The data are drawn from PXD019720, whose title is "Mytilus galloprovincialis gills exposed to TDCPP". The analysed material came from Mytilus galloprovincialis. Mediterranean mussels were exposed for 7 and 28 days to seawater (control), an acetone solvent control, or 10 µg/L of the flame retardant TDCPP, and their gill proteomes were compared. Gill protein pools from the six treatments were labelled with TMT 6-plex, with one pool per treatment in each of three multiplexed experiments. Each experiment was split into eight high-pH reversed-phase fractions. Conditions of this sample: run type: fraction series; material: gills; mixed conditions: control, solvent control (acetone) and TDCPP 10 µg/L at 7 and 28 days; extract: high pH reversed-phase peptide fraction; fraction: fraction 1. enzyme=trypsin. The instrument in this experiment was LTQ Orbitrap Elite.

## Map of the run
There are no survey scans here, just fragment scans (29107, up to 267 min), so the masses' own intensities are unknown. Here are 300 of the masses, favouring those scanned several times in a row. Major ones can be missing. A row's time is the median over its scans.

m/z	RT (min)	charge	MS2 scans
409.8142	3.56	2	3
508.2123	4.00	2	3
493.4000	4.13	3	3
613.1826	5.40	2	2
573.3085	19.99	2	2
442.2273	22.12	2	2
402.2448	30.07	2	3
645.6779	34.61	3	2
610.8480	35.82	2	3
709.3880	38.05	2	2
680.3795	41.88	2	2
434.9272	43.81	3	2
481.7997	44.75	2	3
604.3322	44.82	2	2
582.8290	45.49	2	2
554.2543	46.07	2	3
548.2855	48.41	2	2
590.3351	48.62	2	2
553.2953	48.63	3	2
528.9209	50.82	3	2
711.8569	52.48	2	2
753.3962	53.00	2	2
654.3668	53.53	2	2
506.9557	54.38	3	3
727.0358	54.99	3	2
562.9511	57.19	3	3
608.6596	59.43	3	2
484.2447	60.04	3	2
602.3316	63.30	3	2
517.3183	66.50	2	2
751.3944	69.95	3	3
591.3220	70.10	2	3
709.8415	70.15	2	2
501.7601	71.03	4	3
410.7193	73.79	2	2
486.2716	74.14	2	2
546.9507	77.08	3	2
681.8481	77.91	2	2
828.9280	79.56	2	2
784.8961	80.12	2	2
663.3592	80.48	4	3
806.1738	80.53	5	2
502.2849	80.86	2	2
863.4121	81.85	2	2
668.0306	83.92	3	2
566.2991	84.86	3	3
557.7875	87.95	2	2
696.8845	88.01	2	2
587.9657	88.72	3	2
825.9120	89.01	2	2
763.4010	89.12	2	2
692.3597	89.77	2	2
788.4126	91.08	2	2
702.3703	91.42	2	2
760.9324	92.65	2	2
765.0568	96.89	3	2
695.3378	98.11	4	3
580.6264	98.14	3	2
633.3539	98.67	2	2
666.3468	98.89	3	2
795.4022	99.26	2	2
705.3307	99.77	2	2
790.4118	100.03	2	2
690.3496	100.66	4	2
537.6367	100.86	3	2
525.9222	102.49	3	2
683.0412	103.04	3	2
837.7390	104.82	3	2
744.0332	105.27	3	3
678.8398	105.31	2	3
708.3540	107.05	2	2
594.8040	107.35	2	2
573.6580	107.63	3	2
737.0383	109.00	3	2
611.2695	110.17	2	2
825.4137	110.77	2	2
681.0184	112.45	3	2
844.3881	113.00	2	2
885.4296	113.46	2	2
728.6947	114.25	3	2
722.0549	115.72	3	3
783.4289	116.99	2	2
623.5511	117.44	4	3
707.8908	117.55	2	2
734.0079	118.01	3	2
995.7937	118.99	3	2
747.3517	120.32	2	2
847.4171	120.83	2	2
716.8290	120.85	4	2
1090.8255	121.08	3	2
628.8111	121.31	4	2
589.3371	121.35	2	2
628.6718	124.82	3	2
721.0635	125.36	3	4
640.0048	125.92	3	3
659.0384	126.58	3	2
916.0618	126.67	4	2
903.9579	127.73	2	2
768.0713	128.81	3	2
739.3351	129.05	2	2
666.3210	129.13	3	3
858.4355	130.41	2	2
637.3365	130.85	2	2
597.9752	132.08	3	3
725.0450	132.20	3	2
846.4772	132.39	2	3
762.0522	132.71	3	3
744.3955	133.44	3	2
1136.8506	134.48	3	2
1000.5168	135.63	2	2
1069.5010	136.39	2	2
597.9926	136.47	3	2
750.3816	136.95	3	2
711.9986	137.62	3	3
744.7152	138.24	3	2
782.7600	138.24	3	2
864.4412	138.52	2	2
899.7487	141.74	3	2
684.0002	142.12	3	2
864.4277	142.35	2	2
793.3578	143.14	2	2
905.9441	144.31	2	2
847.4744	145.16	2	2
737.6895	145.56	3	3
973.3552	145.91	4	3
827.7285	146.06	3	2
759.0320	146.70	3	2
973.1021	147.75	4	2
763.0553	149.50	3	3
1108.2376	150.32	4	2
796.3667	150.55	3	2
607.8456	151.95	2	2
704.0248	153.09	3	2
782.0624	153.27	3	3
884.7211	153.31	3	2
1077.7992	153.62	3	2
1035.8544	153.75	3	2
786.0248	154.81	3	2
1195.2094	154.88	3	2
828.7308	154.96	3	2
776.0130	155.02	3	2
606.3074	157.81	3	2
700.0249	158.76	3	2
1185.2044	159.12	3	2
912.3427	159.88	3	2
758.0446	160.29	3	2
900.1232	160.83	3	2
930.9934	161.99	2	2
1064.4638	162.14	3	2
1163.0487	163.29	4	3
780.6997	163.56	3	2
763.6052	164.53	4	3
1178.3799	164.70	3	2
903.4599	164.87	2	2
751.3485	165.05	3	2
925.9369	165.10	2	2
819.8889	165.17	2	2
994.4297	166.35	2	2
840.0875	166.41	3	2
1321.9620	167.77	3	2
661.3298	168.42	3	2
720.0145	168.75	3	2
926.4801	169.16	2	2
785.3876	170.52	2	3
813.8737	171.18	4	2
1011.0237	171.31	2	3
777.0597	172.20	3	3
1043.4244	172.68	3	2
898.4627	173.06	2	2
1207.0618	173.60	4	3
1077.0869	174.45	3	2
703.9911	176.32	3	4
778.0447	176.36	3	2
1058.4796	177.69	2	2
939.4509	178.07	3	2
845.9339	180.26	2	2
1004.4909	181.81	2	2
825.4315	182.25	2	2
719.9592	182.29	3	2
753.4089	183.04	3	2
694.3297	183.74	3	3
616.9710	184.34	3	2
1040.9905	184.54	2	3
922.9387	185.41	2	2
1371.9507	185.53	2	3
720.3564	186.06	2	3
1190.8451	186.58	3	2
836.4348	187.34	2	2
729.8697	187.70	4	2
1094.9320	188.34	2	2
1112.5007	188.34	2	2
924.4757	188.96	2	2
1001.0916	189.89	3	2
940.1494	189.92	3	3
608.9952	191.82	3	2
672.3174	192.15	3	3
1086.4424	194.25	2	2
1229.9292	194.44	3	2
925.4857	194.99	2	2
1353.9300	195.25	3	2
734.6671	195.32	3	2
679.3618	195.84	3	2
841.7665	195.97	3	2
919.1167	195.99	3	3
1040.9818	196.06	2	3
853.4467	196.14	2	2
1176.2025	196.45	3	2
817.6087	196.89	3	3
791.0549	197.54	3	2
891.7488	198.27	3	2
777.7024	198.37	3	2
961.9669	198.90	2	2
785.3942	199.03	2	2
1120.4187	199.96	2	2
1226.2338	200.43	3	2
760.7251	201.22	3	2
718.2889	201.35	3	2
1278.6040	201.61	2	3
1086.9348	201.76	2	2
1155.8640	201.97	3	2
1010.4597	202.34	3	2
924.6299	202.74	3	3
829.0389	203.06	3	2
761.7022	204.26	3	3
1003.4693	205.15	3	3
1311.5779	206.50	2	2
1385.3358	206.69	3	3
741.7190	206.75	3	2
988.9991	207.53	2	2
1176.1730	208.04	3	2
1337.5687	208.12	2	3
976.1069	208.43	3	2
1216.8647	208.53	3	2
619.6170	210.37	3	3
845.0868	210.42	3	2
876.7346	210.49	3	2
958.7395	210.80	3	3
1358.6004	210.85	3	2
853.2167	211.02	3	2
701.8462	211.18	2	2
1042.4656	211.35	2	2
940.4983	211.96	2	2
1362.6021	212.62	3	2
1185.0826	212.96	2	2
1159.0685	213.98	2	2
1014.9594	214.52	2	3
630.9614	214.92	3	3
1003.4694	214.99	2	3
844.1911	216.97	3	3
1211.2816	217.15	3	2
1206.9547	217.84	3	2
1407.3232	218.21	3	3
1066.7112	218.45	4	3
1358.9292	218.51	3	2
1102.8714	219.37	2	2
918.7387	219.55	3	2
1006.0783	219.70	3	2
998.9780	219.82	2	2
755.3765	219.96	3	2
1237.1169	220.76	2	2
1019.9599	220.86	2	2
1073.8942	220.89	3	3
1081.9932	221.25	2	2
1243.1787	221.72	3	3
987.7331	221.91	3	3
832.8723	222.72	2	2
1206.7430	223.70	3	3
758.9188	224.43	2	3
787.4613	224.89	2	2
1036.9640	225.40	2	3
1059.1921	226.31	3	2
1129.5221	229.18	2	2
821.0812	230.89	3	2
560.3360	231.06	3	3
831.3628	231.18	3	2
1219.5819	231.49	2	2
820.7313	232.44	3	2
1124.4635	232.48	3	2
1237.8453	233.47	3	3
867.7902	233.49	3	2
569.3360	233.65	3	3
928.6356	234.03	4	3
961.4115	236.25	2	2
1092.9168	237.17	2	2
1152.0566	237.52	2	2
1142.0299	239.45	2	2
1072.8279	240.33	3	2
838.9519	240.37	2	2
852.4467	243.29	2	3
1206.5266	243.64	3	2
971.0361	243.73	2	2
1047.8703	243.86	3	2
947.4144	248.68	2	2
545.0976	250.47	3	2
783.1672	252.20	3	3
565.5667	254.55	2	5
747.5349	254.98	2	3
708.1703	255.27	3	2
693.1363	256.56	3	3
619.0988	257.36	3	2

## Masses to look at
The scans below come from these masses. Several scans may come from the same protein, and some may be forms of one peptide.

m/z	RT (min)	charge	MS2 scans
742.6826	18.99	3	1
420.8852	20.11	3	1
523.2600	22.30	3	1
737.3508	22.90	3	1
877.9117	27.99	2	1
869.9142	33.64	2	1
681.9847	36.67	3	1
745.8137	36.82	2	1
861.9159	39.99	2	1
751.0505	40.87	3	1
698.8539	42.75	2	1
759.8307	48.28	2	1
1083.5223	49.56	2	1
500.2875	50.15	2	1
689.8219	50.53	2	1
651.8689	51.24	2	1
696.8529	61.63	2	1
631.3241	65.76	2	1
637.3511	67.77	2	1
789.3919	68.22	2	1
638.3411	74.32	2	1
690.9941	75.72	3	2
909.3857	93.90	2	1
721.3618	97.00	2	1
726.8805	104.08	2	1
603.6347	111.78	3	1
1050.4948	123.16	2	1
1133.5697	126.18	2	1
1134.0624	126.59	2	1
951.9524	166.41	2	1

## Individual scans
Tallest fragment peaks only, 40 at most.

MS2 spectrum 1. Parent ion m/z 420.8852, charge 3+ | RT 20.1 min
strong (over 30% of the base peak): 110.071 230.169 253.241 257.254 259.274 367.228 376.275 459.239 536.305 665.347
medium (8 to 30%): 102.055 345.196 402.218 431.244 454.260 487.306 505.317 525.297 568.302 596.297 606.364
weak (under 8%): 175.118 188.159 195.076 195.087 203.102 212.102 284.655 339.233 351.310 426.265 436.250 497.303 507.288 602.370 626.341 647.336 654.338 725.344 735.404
Fragment assignments:
376.275  y1
536.305  y2
665.347  y3
345.196  b1
402.218  b2
459.239  b3
596.297  b4
725.344  b5
647.336  y3-H2O
431.244  a3
568.302  a4
195.087  internal GH
102.055  Imm-E
110.071  Imm-H
230.169  intact tag
What it could be:
#1 [TMT6plex]-DGGHEC[Carbamidomethyl]K[TMT6plex] (0.99)
Source protein: Phospholipase A2 (MGAL_10B092306A, A0A8B6BLZ3)

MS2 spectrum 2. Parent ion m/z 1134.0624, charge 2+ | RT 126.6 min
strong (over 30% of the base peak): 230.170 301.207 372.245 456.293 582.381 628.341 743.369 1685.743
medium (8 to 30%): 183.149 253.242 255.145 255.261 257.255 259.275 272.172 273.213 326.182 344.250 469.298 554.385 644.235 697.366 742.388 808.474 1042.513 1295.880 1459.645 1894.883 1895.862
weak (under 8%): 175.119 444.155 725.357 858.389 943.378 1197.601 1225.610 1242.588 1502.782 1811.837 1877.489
Fragment assignments:
175.119  y1
272.172  y2
456.293  y4
628.341  y6
743.369  y7
858.389  y8
1042.513  y10
1242.588  y12
1459.645  y14
1685.743  y16
301.207  b1
372.245  b2
469.298  b3
582.381  b4
808.474  b6
1225.610  b10
1811.837  b16
255.145  y2-NH3
326.182  y3-NH3
725.357  y7-H2O
273.213  a1
344.250  a2
554.385  a4
444.155  internal PEGC[Carbamidomethyl]
644.235  internal PEGC[Carbamidomethyl]AE
230.170  intact tag
What it could be:
#1 [TMT6plex]-AAPLPEGC[Carbamidomethyl]AEAIDN[Deamidated]GDIAPR (0.99)
Source protein: Elongation factor 2 (MGAL_10B026869, A0A8B6EYD8)

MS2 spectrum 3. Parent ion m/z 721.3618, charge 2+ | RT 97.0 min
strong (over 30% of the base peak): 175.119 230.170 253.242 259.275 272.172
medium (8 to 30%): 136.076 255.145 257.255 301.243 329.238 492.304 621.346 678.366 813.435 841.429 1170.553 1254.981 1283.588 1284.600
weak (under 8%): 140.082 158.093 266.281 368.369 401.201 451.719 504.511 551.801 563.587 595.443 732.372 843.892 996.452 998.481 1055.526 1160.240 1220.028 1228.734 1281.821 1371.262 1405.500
Fragment assignments:
175.119  y1
272.172  y2
329.238  b1
492.304  b2
621.346  b3
678.366  b4
841.429  b5
1055.526  b7
1170.553  b8
158.093  y1-NH3
255.145  y2-NH3
301.243  a1
813.435  a5
136.076  Imm-Y
230.170  intact tag
What it could be:
#1 [TMT6plex]-VYEGYVDDPR (0.99)
Source protein: ADP-ribose pyrophosphatase (MGAL_10B033370, A0A8B6BNP6)

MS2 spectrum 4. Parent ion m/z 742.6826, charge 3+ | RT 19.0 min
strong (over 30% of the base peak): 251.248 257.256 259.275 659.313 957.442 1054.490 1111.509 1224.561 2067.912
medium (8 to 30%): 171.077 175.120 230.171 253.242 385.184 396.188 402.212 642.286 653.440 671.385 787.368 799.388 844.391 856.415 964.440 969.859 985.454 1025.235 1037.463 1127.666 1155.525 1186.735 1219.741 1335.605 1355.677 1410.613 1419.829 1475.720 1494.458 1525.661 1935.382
Fragment assignments:
175.120  y1
402.212  y4
659.313  y7
787.368  y8
844.391  y9
957.442  y10
1054.490  y11
1111.509  y12
1224.561  y13
1410.613  y15
1525.661  y16
385.184  y4-NH3
642.286  y7-NH3
1037.463  y11-NH3
1335.605  y14-H2O
799.388  b6-NH3
856.415  b7-NH3
985.454  b8-NH3
1155.525  b10-NH3
171.077  internal P[Oxidation]G
396.188  internal PP[Oxidation]GQ
230.171  intact tag
What it could be:
#1 [TMT6plex]-GNSGRDGEP[Oxidation]GPP[Oxidation]GQP[Oxidation]GSP[Oxidation]GGR (0.75)
#2 none of these (0.25)
Source protein: Collagen, type I, alpha (MGAL_10B045976, A0A8B6F890), if the peptide is right

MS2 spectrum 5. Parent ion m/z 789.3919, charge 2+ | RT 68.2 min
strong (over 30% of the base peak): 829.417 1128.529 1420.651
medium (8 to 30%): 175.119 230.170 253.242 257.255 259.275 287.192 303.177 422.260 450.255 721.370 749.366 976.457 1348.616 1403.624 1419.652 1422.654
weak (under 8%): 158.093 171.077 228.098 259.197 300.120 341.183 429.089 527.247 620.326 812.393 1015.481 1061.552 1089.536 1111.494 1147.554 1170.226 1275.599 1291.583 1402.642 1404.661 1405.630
Fragment assignments:
175.119  y1
303.177  y3
829.417  y9
1015.481  y11
1128.529  y12
1291.583  y13
287.192  b1
450.255  b2
620.326  b4
749.366  b5
976.457  b8
1089.536  b9
1275.599  b11
158.093  y1-NH3
812.393  y9-NH3
1111.494  y12-NH3
259.197  a1
422.260  a2
721.370  a5
1061.552  a9
171.077  internal P[Oxidation]G
228.098  internal P[Oxidation]GG
300.120  internal P[Oxidation]GE
341.183  internal P[Oxidation]GGL
527.247  internal P[Oxidation]GGLGE
230.170  intact tag
What it could be:
#1 [TMT6plex]-GYP[Oxidation]GEP[Oxidation]GGLGEAGR (0.75)
#2 none of these (0.25)
Source protein: Collagen, type I, alpha (MGAL_10B045976, A0A8B6F890), if the peptide is right

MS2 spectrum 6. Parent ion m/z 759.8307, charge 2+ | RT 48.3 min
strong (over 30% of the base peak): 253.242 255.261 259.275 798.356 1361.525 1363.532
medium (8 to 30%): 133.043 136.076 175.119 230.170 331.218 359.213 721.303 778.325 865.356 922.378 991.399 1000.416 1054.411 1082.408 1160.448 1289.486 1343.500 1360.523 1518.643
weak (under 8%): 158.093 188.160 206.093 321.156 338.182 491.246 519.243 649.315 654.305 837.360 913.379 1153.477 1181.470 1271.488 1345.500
Fragment assignments:
175.119  y1
338.182  y2
654.305  y5
798.356  y7
913.379  y8
1000.416  y9
1160.448  y10
359.213  b1
519.243  b2
721.303  b4
778.325  b5
865.356  b6
922.378  b7
1082.408  b8
1181.470  b9
158.093  y1-NH3
321.156  y2-NH3
331.218  a1
491.246  a2
837.360  a6
1054.411  a8
1153.477  a9
1518.643  precursor
133.043  Imm-C(cam)
136.076  Imm-Y
230.170  intact tag
What it could be:
#1 [TMT6plex]-EC[Carbamidomethyl]SDGSGC[Carbamidomethyl]VYR (0.99)
Source protein: Uncharacterized protein (MGAL_10B031612, A0A8B6EJW0)

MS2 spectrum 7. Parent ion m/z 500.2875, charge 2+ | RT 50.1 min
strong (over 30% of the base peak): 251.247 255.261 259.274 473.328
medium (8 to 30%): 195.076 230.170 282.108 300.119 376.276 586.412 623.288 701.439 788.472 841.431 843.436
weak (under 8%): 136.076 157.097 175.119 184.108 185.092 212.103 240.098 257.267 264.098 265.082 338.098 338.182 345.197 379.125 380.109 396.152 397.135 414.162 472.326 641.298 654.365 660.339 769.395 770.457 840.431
Fragment assignments:
376.276  y1
473.328  y2
586.412  y3
701.439  y4
788.472  y5
212.103  b2
414.162  b4
770.457  y5-H2O
195.076  b2-NH3
282.108  b3-NH3
396.152  b4-H2O
397.135  b4-NH3
184.108  a2
157.097  internal PS-CO
185.092  internal PS
300.119  internal PSD
230.170  intact tag
What it could be:
#1 NPSDLPK[TMT6plex] (0.99)
Source protein: Elongation factor 2 (MGAL_10B026869, A0A8B6EYD8)

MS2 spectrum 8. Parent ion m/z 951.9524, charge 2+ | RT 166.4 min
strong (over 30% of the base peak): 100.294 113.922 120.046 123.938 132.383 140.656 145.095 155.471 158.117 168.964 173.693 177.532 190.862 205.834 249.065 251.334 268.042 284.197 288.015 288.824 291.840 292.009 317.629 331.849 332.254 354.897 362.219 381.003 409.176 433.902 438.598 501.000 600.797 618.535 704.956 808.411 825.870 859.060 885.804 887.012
Fragment assignments: no assignments
What it could be: no peptide assigned

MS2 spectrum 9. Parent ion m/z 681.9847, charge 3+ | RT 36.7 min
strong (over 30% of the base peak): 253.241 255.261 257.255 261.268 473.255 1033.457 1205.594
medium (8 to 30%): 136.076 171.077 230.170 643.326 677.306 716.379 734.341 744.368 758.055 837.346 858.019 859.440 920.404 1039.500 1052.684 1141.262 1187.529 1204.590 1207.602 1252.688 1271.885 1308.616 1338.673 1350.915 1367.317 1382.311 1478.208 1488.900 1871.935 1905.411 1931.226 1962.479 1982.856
Fragment assignments:
734.341  y7
920.404  y9
1033.457  y10
1187.529  y12
473.255  b3
643.326  b5
744.368  b6
716.379  a6
230.170  intact tag
What it could be:
#1 [TMT6plex]-AGDP[Oxidation]GTP[Oxidation]GPP[Oxidation]GESGTQGER (0.40)
#2 none of these (0.60)
Source protein: Collagen, type I, alpha (MGAL_10B045976, A0A8B6F890), if the peptide is right

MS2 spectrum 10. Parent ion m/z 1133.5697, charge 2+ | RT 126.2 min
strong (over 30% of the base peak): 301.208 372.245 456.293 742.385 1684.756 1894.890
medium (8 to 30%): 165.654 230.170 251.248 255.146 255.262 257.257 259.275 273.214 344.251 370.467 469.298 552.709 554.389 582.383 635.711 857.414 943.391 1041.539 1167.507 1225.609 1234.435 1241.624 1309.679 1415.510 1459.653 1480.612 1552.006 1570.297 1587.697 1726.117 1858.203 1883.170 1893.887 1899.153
Against scan 2, the neutral mass is about 0.99 Da lighter. Shared peaks include scan 2's b1, b2, b3, b4, b10 and y4. Shifted by that mass: that scan's y7 to 742.385, y8 to 857.414, y10 to 1041.539, y12 to 1241.624, y16 to 1684.756.
Fragment assignments:
456.293  y4
742.385  y7
857.414  y8
1041.539  y10
1241.624  y12
1587.697  y15
1684.756  y16
1894.890  y18
301.208  b1
372.245  b2
469.298  b3
582.383  b4
1225.609  b10
255.146  y2-NH3
273.214  a1
344.251  a2
554.389  a4
230.170  intact tag
What it could be:
#1 [TMT6plex]-AAPLPEGC[Carbamidomethyl]AEAIDNGDIAPR (0.99)
Source protein: Elongation factor 2 (MGAL_10B026869, A0A8B6EYD8)

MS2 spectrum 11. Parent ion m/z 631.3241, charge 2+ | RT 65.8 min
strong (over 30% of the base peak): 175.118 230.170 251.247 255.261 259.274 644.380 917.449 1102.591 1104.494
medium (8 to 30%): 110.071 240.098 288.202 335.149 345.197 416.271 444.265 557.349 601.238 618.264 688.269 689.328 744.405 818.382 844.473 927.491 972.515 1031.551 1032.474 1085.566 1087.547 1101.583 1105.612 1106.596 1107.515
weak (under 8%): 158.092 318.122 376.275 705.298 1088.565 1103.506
Fragment assignments:
175.118  y1
335.149  y2
618.264  y5
705.298  y6
818.382  y7
917.449  y8
345.197  b1
444.265  b2
557.349  b3
644.380  b4
927.491  b7
158.092  y1-NH3
318.122  y2-NH3
601.238  y5-NH3
688.269  y6-NH3
416.271  a2
230.170  intact tag
What it could be:
#1 [TMT6plex]-DVISPGEC[Carbamidomethyl]R (0.99)
Source protein: Uncharacterized protein (MGAL_10B008533, A0A8B6DEW3)

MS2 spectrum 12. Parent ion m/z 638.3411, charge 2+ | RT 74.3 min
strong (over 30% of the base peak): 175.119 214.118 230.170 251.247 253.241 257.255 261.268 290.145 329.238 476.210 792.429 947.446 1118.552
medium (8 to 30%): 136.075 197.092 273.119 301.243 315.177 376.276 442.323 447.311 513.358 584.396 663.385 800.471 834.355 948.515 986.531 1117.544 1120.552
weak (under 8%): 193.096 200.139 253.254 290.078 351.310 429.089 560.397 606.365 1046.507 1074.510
Fragment assignments:
175.119  y1
290.145  y2
476.210  y4
834.355  y8
947.446  y9
329.238  b1
442.323  b2
513.358  b3
584.396  b4
800.471  b6
986.531  b8
273.119  y2-NH3
301.243  a1
230.170  intact tag
What it could be:
#1 [TMT6plex]-VLAATDADDR (0.99)
Source protein: Protocadherin Fat 4 (MGAL_10B050667, A0A8B6C553)

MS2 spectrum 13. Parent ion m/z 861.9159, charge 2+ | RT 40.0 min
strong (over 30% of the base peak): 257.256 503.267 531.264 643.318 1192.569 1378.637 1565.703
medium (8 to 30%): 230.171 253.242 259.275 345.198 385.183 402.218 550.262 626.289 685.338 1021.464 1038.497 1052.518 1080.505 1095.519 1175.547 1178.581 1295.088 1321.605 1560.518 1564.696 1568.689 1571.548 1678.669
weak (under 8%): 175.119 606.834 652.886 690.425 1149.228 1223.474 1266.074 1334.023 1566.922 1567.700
Fragment assignments:
175.119  y1
643.318  y7
1038.497  y11
1095.519  y12
1192.569  y13
1378.637  y15
345.198  b1
402.218  b2
531.264  b3
685.338  b5
1080.505  b9
1321.605  b12
385.183  y4-NH3
626.289  y7-NH3
1021.464  y11-NH3
1175.547  y13-NH3
503.267  a3
1052.518  a9
550.262  internal PGPP[Oxidation]GQ
230.171  intact tag
What it could be:
#1 [TMT6plex]-DGEPGPP[Oxidation]GQPGSP[Oxidation]GGR (0.65)
#2 [TMT6plex]-DGEPGPP[Oxidation]GQP[Oxidation]GSPGGR (0.05)
#3 none of these (0.30)
Source protein: Collagen, type I, alpha (MGAL_10B045976, A0A8B6F890), if the peptide is right

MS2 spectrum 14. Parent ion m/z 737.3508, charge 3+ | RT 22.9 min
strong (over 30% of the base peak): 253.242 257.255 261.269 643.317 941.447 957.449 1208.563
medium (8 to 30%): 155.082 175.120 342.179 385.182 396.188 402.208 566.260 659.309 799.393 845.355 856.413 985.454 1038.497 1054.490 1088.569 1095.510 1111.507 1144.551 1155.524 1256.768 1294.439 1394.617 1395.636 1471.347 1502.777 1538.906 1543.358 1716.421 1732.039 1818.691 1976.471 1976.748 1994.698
Fragment assignments:
175.120  y1
402.208  y4
643.317  y7
941.447  y10
1038.497  y11
1095.510  y12
1208.563  y13
1394.617  y15
385.182  y4-NH3
799.393  b6-NH3
856.413  b7-NH3
985.454  b8-NH3
1155.524  b10-NH3
155.082  internal GP
396.188  internal PP[Oxidation]GQ
566.260  internal P[Oxidation]GPP[Oxidation]GQ
What it could be:
#1 [TMT6plex]-GNSGRDGEP[Oxidation]GPP[Oxidation]GQPGSP[Oxidation]GGR (0.30)
#2 [TMT6plex]-GNSGRDGEP[Oxidation]GPPGQP[Oxidation]GSP[Oxidation]GGR (0.10)
#3 none of these (0.60)
Source protein: Collagen, type I, alpha (MGAL_10B045976, A0A8B6F890), if the peptide is right

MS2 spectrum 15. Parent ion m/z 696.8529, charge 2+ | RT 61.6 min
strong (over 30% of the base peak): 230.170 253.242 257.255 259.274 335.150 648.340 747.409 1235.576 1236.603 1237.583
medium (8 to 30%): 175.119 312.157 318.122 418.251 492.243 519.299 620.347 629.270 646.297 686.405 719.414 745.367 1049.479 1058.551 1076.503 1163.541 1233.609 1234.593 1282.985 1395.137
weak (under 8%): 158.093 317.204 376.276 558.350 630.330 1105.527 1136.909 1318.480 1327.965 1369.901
Fragment assignments:
175.119  y1
335.150  y2
646.297  y5
745.367  y6
1076.503  y9
317.204  b1
418.251  b2
519.299  b3
648.340  b4
747.409  b5
1058.551  b8
158.093  y1-NH3
318.122  y2-NH3
629.270  y5-NH3
630.330  b4-H2O
620.347  a4
719.414  a5
312.157  internal PVD
230.170  intact tag
What it could be:
#1 [TMT6plex]-STTEVPVDC[Carbamidomethyl]R (0.99)
Source protein: E3 ubiquitin-protein ligase HUWE1 (MGAL_10B058464, A0A8B6D2Q9)

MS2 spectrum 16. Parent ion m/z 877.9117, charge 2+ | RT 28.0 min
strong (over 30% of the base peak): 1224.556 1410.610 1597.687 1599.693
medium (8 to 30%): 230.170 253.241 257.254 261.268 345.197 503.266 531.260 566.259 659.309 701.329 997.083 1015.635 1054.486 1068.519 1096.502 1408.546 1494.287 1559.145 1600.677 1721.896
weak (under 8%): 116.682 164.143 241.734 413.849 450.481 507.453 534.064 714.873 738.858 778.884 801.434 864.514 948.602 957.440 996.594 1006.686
Fragment assignments:
659.309  y7
957.440  y10
1054.486  y11
1224.556  y13
1410.610  y15
345.197  b1
531.260  b3
701.329  b5
1096.502  b9
503.266  a3
1068.519  a9
566.259  internal P[Oxidation]GPP[Oxidation]GQ
230.170  intact tag
What it could be:
#1 [TMT6plex]-DGEP[Oxidation]GPP[Oxidation]GQP[Oxidation]GSP[Oxidation]GGR (0.40)
#2 none of these (0.60)
Source protein: Collagen, type I, alpha (MGAL_10B045976, A0A8B6F890), if the peptide is right

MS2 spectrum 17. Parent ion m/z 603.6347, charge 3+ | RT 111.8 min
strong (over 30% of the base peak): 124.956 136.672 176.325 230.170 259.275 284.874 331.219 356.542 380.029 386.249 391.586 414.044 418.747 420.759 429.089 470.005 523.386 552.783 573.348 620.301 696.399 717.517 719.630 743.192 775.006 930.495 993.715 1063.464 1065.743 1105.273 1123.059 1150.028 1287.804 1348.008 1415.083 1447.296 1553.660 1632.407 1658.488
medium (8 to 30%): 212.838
Fragment assignments:
620.301  y5
331.219  b1
573.348  b3
930.495  b6
230.170  intact tag
What it could be:
#1 [TMT6plex]-TLEIEDMQTNETR (0.90)
Source protein: protein-tyrosine-phosphatase (MGAL_10B000197, A0A8B6BWG4)

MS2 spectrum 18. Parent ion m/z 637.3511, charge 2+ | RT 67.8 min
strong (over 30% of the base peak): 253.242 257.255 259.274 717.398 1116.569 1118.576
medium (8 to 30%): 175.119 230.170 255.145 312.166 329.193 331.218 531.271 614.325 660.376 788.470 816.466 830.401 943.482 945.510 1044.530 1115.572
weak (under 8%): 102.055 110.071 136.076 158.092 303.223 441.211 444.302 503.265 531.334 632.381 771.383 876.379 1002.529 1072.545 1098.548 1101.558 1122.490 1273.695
Fragment assignments:
175.119  y1
329.193  y3
614.325  y6
830.401  y8
943.482  y9
331.218  b1
444.302  b2
531.334  b3
660.376  b4
717.398  b5
816.466  b6
945.510  b7
1002.529  b8
158.092  y1-NH3
255.145  y2-NH3
312.166  y3-NH3
441.211  y4-NH3
303.223  a1
632.381  a4
788.470  a6
1273.695  precursor
102.055  Imm-E
230.170  intact tag
What it could be:
#1 [TMT6plex]-TISEGVEGPR (0.99)
Source protein: Arylsulfatase B (MGAL_10B003048, A0A8B6HDV2)

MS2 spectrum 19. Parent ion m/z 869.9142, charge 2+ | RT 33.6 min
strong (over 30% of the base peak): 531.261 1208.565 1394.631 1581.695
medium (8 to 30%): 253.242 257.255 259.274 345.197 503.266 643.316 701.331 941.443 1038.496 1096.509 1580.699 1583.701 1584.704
Fragment assignments:
643.316  y7
941.443  y10
1038.496  y11
1208.565  y13
1394.631  y15
345.197  b1
531.261  b3
701.331  b5
1096.509  b9
503.266  a3
What it could be:
#1 [TMT6plex]-DGEP[Oxidation]GPP[Oxidation]GQP[Oxidation]GSPGGR (0.20)
#2 [TMT6plex]-DGEP[Oxidation]GPP[Oxidation]GQPGSP[Oxidation]GGR (0.20)
#3 none of these (0.60)
Source protein: Collagen, type I, alpha (MGAL_10B045976, A0A8B6F890), if the peptide is right

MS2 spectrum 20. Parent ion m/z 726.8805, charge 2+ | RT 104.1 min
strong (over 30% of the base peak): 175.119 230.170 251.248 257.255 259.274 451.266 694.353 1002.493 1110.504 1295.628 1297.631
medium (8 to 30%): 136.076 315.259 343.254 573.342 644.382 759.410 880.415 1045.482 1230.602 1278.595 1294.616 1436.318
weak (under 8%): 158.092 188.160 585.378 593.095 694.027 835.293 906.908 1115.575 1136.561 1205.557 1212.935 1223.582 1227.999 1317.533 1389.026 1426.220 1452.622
Fragment assignments:
175.119  y1
451.266  y3
694.353  y5
880.415  y7
1110.504  y9
343.254  b1
573.342  b3
644.382  b4
759.410  b5
1002.493  b7
1115.575  b8
158.092  y1-NH3
315.259  a1
136.076  Imm-Y
230.170  intact tag
What it could be:
#1 [TMT6plex]-LTEADQDLYR (0.99)
Source protein: G protein-coupled receptor kinase (MGAL_10B032555, A0A8B6DV23)

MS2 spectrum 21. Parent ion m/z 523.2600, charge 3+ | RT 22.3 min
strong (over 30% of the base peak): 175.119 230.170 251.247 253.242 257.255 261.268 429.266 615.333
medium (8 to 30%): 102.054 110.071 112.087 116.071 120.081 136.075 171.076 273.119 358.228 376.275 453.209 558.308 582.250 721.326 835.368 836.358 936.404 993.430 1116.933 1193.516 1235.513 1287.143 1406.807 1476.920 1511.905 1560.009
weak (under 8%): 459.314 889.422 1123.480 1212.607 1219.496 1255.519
Fragment assignments:
175.119  y1
453.209  y3
582.250  y4
358.228  b1
429.266  b2
558.308  b3
615.333  b4
273.119  y2-NH3
721.326  y5-NH3
835.368  y6-NH3
993.430  y8-NH3
1193.516  y10-NH3
102.054  Imm-E
112.087  Imm-R-NH3
136.075  Imm-Y
230.170  intact tag
What it could be:
#1 [TMT6plex]-QAEGTNREYDR (0.98)
Source protein: Endoplasmic reticulum transmembrane protein (MGAL_10B048611, A0A8B6F1A7)

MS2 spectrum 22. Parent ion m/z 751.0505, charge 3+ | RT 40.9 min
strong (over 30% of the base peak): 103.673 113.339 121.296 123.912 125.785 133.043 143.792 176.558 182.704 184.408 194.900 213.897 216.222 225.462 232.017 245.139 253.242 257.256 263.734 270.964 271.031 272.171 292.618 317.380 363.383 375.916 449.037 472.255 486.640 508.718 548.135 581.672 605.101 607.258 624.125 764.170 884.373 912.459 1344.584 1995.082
Fragment assignments:
272.171  y2
912.459  y7
What it could be:
#1 [TMT6plex]-ESQQQQPNAVQQQQQPR (0.45)
#2 none of these (0.55)
Source protein: Methyltransferase FkbM domain-containing protein (MGAL_10B079460, A0A8B6DT32), if the peptide is right

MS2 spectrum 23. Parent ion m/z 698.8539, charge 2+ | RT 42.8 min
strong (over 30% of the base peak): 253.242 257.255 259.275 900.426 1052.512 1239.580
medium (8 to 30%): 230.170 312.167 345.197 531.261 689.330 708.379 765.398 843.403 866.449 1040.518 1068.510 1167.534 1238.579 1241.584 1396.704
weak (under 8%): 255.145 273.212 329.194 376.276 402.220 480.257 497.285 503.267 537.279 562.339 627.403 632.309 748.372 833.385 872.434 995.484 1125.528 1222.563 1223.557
Fragment assignments:
329.194  y3
497.285  y5
708.379  y8
765.398  y9
866.449  y10
995.484  y11
1052.512  y12
345.197  b1
402.220  b2
531.261  b3
632.309  b4
689.330  b5
843.403  b7
900.426  b8
1068.510  b10
1125.528  b11
255.145  y2-NH3
312.167  y3-NH3
480.257  y5-NH3
537.279  y6-NH3
748.372  y9-NH3
503.267  a3
872.434  a8
1040.518  a10
1396.704  precursor
230.170  intact tag
What it could be:
#1 [TMT6plex]-DGETGPGGPAGPR (0.99)
Source protein: Collagen, type I, alpha (MGAL_10B045976, A0A8B6F890)

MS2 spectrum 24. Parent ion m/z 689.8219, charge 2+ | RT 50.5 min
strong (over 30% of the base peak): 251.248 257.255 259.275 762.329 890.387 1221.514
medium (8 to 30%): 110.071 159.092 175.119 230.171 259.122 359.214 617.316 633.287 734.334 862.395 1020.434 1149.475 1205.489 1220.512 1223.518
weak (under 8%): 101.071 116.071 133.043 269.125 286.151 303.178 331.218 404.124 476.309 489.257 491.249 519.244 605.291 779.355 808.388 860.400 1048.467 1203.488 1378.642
Fragment assignments:
175.119  y1
303.178  y2
489.257  y3
617.316  y4
860.400  y6
1020.434  y7
359.214  b1
519.244  b2
633.287  b3
762.329  b4
890.387  b5
286.151  y2-NH3
331.218  a1
491.249  a2
605.291  a3
734.334  a4
862.395  a5
1378.642  precursor
404.124  internal C[Carbamidomethyl]NE
101.071  Imm-Q
133.043  Imm-C(cam)
159.092  Imm-W
230.171  intact tag
What it could be:
#1 [TMT6plex]-EC[Carbamidomethyl]NEQWQR (0.99)
Source protein: Inorganic pyrophosphatase (MGAL_10B029702, A0A8B6HD25)

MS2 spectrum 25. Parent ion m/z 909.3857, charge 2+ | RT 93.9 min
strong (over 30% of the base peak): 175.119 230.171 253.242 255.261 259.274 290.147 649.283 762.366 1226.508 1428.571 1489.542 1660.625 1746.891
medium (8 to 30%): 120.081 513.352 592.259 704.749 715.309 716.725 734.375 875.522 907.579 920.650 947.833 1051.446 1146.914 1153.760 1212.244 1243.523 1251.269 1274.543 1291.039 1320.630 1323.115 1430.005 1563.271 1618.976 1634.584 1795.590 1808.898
Fragment assignments:
175.119  y1
290.147  y2
1226.508  y10
1428.571  y12
592.259  b3
649.283  b4
762.366  b5
1051.446  b7
734.375  a5
120.081  Imm-F
230.171  intact tag
What it could be:
#1 [TMT6plex]-C[Carbamidomethyl]SDGIEC[Carbamidomethyl]FSQDDR (0.99)
Source protein: Uncharacterized protein (MGAL_10B031612, A0A8B6EJW0)

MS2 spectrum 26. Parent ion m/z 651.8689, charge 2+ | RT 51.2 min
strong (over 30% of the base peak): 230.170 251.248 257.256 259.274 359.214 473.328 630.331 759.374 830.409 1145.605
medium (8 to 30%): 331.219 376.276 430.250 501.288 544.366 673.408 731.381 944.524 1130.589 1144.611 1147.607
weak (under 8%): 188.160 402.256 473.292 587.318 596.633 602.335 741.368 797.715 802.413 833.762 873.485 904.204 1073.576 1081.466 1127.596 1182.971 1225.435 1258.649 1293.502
Fragment assignments:
376.276  y1
473.328  y2
544.366  y3
673.408  y4
873.485  y6
944.524  y7
359.214  b1
430.250  b2
501.288  b3
630.331  b4
759.374  b5
830.409  b6
741.368  b5-H2O
331.219  a1
402.256  a2
473.292  a3
602.335  a4
731.381  a5
802.413  a6
230.170  intact tag
What it could be:
#1 [TMT6plex]-EAAEEAPK[TMT6plex] (0.99)
Source protein: Poly [ADP-ribose] polymerase (MGAL_10B072802, A0A8B6CNC1)

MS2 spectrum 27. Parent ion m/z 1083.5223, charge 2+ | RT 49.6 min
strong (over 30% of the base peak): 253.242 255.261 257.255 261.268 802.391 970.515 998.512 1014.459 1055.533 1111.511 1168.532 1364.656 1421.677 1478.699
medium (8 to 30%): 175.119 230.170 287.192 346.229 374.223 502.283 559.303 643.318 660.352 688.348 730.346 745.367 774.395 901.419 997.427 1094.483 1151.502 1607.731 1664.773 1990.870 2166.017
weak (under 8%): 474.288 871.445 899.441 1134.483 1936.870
Fragment assignments:
175.119  y1
643.318  y6
730.346  y7
901.419  y9
1014.459  y10
1111.511  y11
1168.532  y12
1364.656  y14
1421.677  y15
1478.699  y16
1607.731  y17
1664.773  y18
287.192  b1
374.223  b2
502.283  b3
559.303  b4
688.348  b5
745.367  b6
802.391  b7
899.441  b8
998.512  b9
1055.533  b10
997.427  y10-NH3
1094.483  y11-NH3
1151.502  y12-NH3
346.229  a2
474.288  a3
660.352  a5
774.395  a7
871.445  a8
970.515  a9
230.170  intact tag
What it could be:
#1 [TMT6plex]-GSQGEGGPVGPP[Oxidation]GNSGPQGER (0.85)
#2 none of these (0.15)
Source protein: Collagen, type I, alpha (MGAL_10B045976, A0A8B6F890)

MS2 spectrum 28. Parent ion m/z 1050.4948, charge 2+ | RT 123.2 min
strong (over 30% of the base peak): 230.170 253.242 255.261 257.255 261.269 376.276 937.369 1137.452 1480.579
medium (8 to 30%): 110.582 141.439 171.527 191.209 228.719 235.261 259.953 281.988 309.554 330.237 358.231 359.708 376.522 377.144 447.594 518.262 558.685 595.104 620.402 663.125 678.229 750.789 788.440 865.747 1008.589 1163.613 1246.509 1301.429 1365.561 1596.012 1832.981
Fragment assignments:
376.276  y1
620.402  y3
1163.613  y8
358.231  b1
518.262  b2
937.369  b6
1137.452  b8
1365.561  b10
1480.579  b11
330.237  a1
230.170  intact tag
What it could be:
#1 [TMT6plex]-QC[Carbamidomethyl]GC[Carbamidomethyl]SDAEIDDMIK[TMT6plex] (0.99)
Source protein: Sulfhydryl light chain (MGAL_10B003648, A0A8B6FBT9)

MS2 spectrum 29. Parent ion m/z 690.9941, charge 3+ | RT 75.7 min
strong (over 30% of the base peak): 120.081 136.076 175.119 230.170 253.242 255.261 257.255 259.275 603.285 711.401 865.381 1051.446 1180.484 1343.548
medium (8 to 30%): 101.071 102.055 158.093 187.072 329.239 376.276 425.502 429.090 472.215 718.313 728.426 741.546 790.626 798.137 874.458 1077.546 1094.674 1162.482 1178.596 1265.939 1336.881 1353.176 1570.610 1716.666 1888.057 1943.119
Fragment assignments:
175.119  y1
603.285  y5
718.313  y6
865.381  y7
1051.446  y9
1180.484  y10
1343.548  y11
329.239  b1
728.426  b4
1077.546  b7
158.093  y1-NH3
472.215  y4-NH3
1162.482  y10-H2O
711.401  b4-NH3
874.458  b5-NH3
187.072  internal EG
101.071  Imm-Q
102.055  Imm-E
120.081  Imm-F
136.076  Imm-Y
230.170  intact tag
What it could be:
#1 [TMT6plex]-VRQDYEGEFDNQGER (0.99)
Source protein: Lectin, mannose-binding 1 (MGAL_10B045010, A0A8B6CGY0)

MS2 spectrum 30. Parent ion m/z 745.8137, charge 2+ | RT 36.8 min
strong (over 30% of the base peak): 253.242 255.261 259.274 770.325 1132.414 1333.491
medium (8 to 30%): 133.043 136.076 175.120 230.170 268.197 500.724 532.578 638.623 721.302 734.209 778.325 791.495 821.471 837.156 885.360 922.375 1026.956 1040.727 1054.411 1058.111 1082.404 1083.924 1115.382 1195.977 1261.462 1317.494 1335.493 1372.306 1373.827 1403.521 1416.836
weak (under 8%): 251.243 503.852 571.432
Fragment assignments:
175.120  y1
770.325  y7
885.360  y8
1132.414  y10
721.302  b4
778.325  b5
922.375  b7
1082.404  b8
1115.382  y10-NH3
1054.411  a8
133.043  Imm-C(cam)
136.076  Imm-Y
230.170  intact tag
What it could be:
#1 [TMT6plex]-EC[Carbamidomethyl]SDGSGC[Carbamidomethyl]AYR (0.99)
Source protein: Uncharacterized protein (MGAL_10B008533, A0A8B6DEW3)

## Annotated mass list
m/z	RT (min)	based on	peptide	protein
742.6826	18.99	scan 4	[TMT6plex]-GNSGRDGEP[Oxidation]GPP[Oxidation]GQP[Oxidation]GSP[Oxidation]GGR (uncertain)	Collagen, type I, alpha (A0A8B6F890), if the peptide is right
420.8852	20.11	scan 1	[TMT6plex]-DGGHEC[Carbamidomethyl]K[TMT6plex]	Phospholipase A2 (A0A8B6BLZ3)
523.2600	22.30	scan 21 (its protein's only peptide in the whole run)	[TMT6plex]-QAEGTNREYDR	Endoplasmic reticulum transmembrane protein (A0A8B6F1A7) (rests on one peptide)
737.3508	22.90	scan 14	[TMT6plex]-GNSGRDGEP[Oxidation]GPP[Oxidation]GQPGSP[Oxidation]GGR (only a guess)	Collagen, type I, alpha (A0A8B6F890), if the peptide is right
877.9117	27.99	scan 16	[TMT6plex]-DGEP[Oxidation]GPP[Oxidation]GQP[Oxidation]GSP[Oxidation]GGR (only a guess)	Collagen, type I, alpha (A0A8B6F890), if the peptide is right
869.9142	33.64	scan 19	[TMT6plex]-DGEP[Oxidation]GPP[Oxidation]GQP[Oxidation]GSPGGR (only a guess)	Collagen, type I, alpha (A0A8B6F890), if the peptide is right
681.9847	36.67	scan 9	[TMT6plex]-AGDP[Oxidation]GTP[Oxidation]GPP[Oxidation]GESGTQGER (only a guess)	Collagen, type I, alpha (A0A8B6F890), if the peptide is right
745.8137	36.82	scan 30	[TMT6plex]-EC[Carbamidomethyl]SDGSGC[Carbamidomethyl]AYR	Uncharacterized protein (A0A8B6DEW3)
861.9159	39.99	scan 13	[TMT6plex]-DGEPGPP[Oxidation]GQPGSP[Oxidation]GGR (uncertain)	Collagen, type I, alpha (A0A8B6F890), if the peptide is right
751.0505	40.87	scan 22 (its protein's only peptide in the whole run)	[TMT6plex]-ESQQQQPNAVQQQQQPR (only a guess)	Methyltransferase FkbM domain-containing protein (A0A8B6DT32), if the peptide is right (rests on one peptide)
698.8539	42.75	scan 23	[TMT6plex]-DGETGPGGPAGPR	Collagen, type I, alpha (A0A8B6F890)
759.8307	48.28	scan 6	[TMT6plex]-EC[Carbamidomethyl]SDGSGC[Carbamidomethyl]VYR	Uncharacterized protein (A0A8B6EJW0)
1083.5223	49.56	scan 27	[TMT6plex]-GSQGEGGPVGPP[Oxidation]GNSGPQGER	Collagen, type I, alpha (A0A8B6F890)
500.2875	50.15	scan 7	NPSDLPK[TMT6plex]	Elongation factor 2 (A0A8B6EYD8)
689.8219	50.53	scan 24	[TMT6plex]-EC[Carbamidomethyl]NEQWQR	Inorganic pyrophosphatase (A0A8B6HD25)
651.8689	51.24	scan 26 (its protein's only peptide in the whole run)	[TMT6plex]-EAAEEAPK[TMT6plex]	Poly [ADP-ribose] polymerase (A0A8B6CNC1) (rests on one peptide)
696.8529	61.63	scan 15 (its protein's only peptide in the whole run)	[TMT6plex]-STTEVPVDC[Carbamidomethyl]R	E3 ubiquitin-protein ligase HUWE1 (A0A8B6D2Q9) (rests on one peptide)
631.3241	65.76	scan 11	[TMT6plex]-DVISPGEC[Carbamidomethyl]R	Uncharacterized protein (A0A8B6DEW3)
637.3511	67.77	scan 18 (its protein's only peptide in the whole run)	[TMT6plex]-TISEGVEGPR	Arylsulfatase B (A0A8B6HDV2) (rests on one peptide)
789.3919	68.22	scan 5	[TMT6plex]-GYP[Oxidation]GEP[Oxidation]GGLGEAGR (uncertain)	Collagen, type I, alpha (A0A8B6F890), if the peptide is right
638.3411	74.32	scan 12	[TMT6plex]-VLAATDADDR	Protocadherin Fat 4 (A0A8B6C553)
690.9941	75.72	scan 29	[TMT6plex]-VRQDYEGEFDNQGER	Lectin, mannose-binding 1 (A0A8B6CGY0)
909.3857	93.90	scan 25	[TMT6plex]-C[Carbamidomethyl]SDGIEC[Carbamidomethyl]FSQDDR	Uncharacterized protein (A0A8B6EJW0)
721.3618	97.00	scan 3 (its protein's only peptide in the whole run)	[TMT6plex]-VYEGYVDDPR	ADP-ribose pyrophosphatase (A0A8B6BNP6) (rests on one peptide)
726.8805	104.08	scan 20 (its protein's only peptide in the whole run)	[TMT6plex]-LTEADQDLYR	G protein-coupled receptor kinase (A0A8B6DV23) (rests on one peptide)
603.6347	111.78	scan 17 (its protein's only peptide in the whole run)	[TMT6plex]-TLEIEDMQTNETR	protein-tyrosine-phosphatase (A0A8B6BWG4) (rests on one peptide)
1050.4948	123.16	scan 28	[TMT6plex]-QC[Carbamidomethyl]GC[Carbamidomethyl]SDAEIDDMIK[TMT6plex]	Sulfhydryl light chain (A0A8B6FBT9)
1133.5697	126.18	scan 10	[TMT6plex]-AAPLPEGC[Carbamidomethyl]AEAIDNGDIAPR	Elongation factor 2 (A0A8B6EYD8)
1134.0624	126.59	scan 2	[TMT6plex]-AAPLPEGC[Carbamidomethyl]AEAIDN[Deamidated]GDIAPR	Elongation factor 2 (A0A8B6EYD8)
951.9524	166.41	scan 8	unassigned	-

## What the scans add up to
- Scans 2, 7 and 10: 2 peptides of Elongation factor 2 (MGAL_10B026869, A0A8B6EYD8). These scans cover residues 497-503 and 590-609 of its 842 residues.
- Scans 6 and 25: 2 peptides of Uncharacterized protein (MGAL_10B031612, A0A8B6EJW0). These scans cover residues 30-40 and 115-127 of its 379 residues.
- Scans 11 and 30: 2 peptides of Uncharacterized protein (MGAL_10B008533, A0A8B6DEW3). These scans cover residues 21-40 of its 314 residues.
- Scans 23 and 27: 2 peptides of Collagen, type I, alpha (MGAL_10B045976, A0A8B6F890). These scans cover residues 6-18 and 22-42 of its 856 residues. Scans 4, 5, 9, 13, 14, 16 and 19 may belong here too.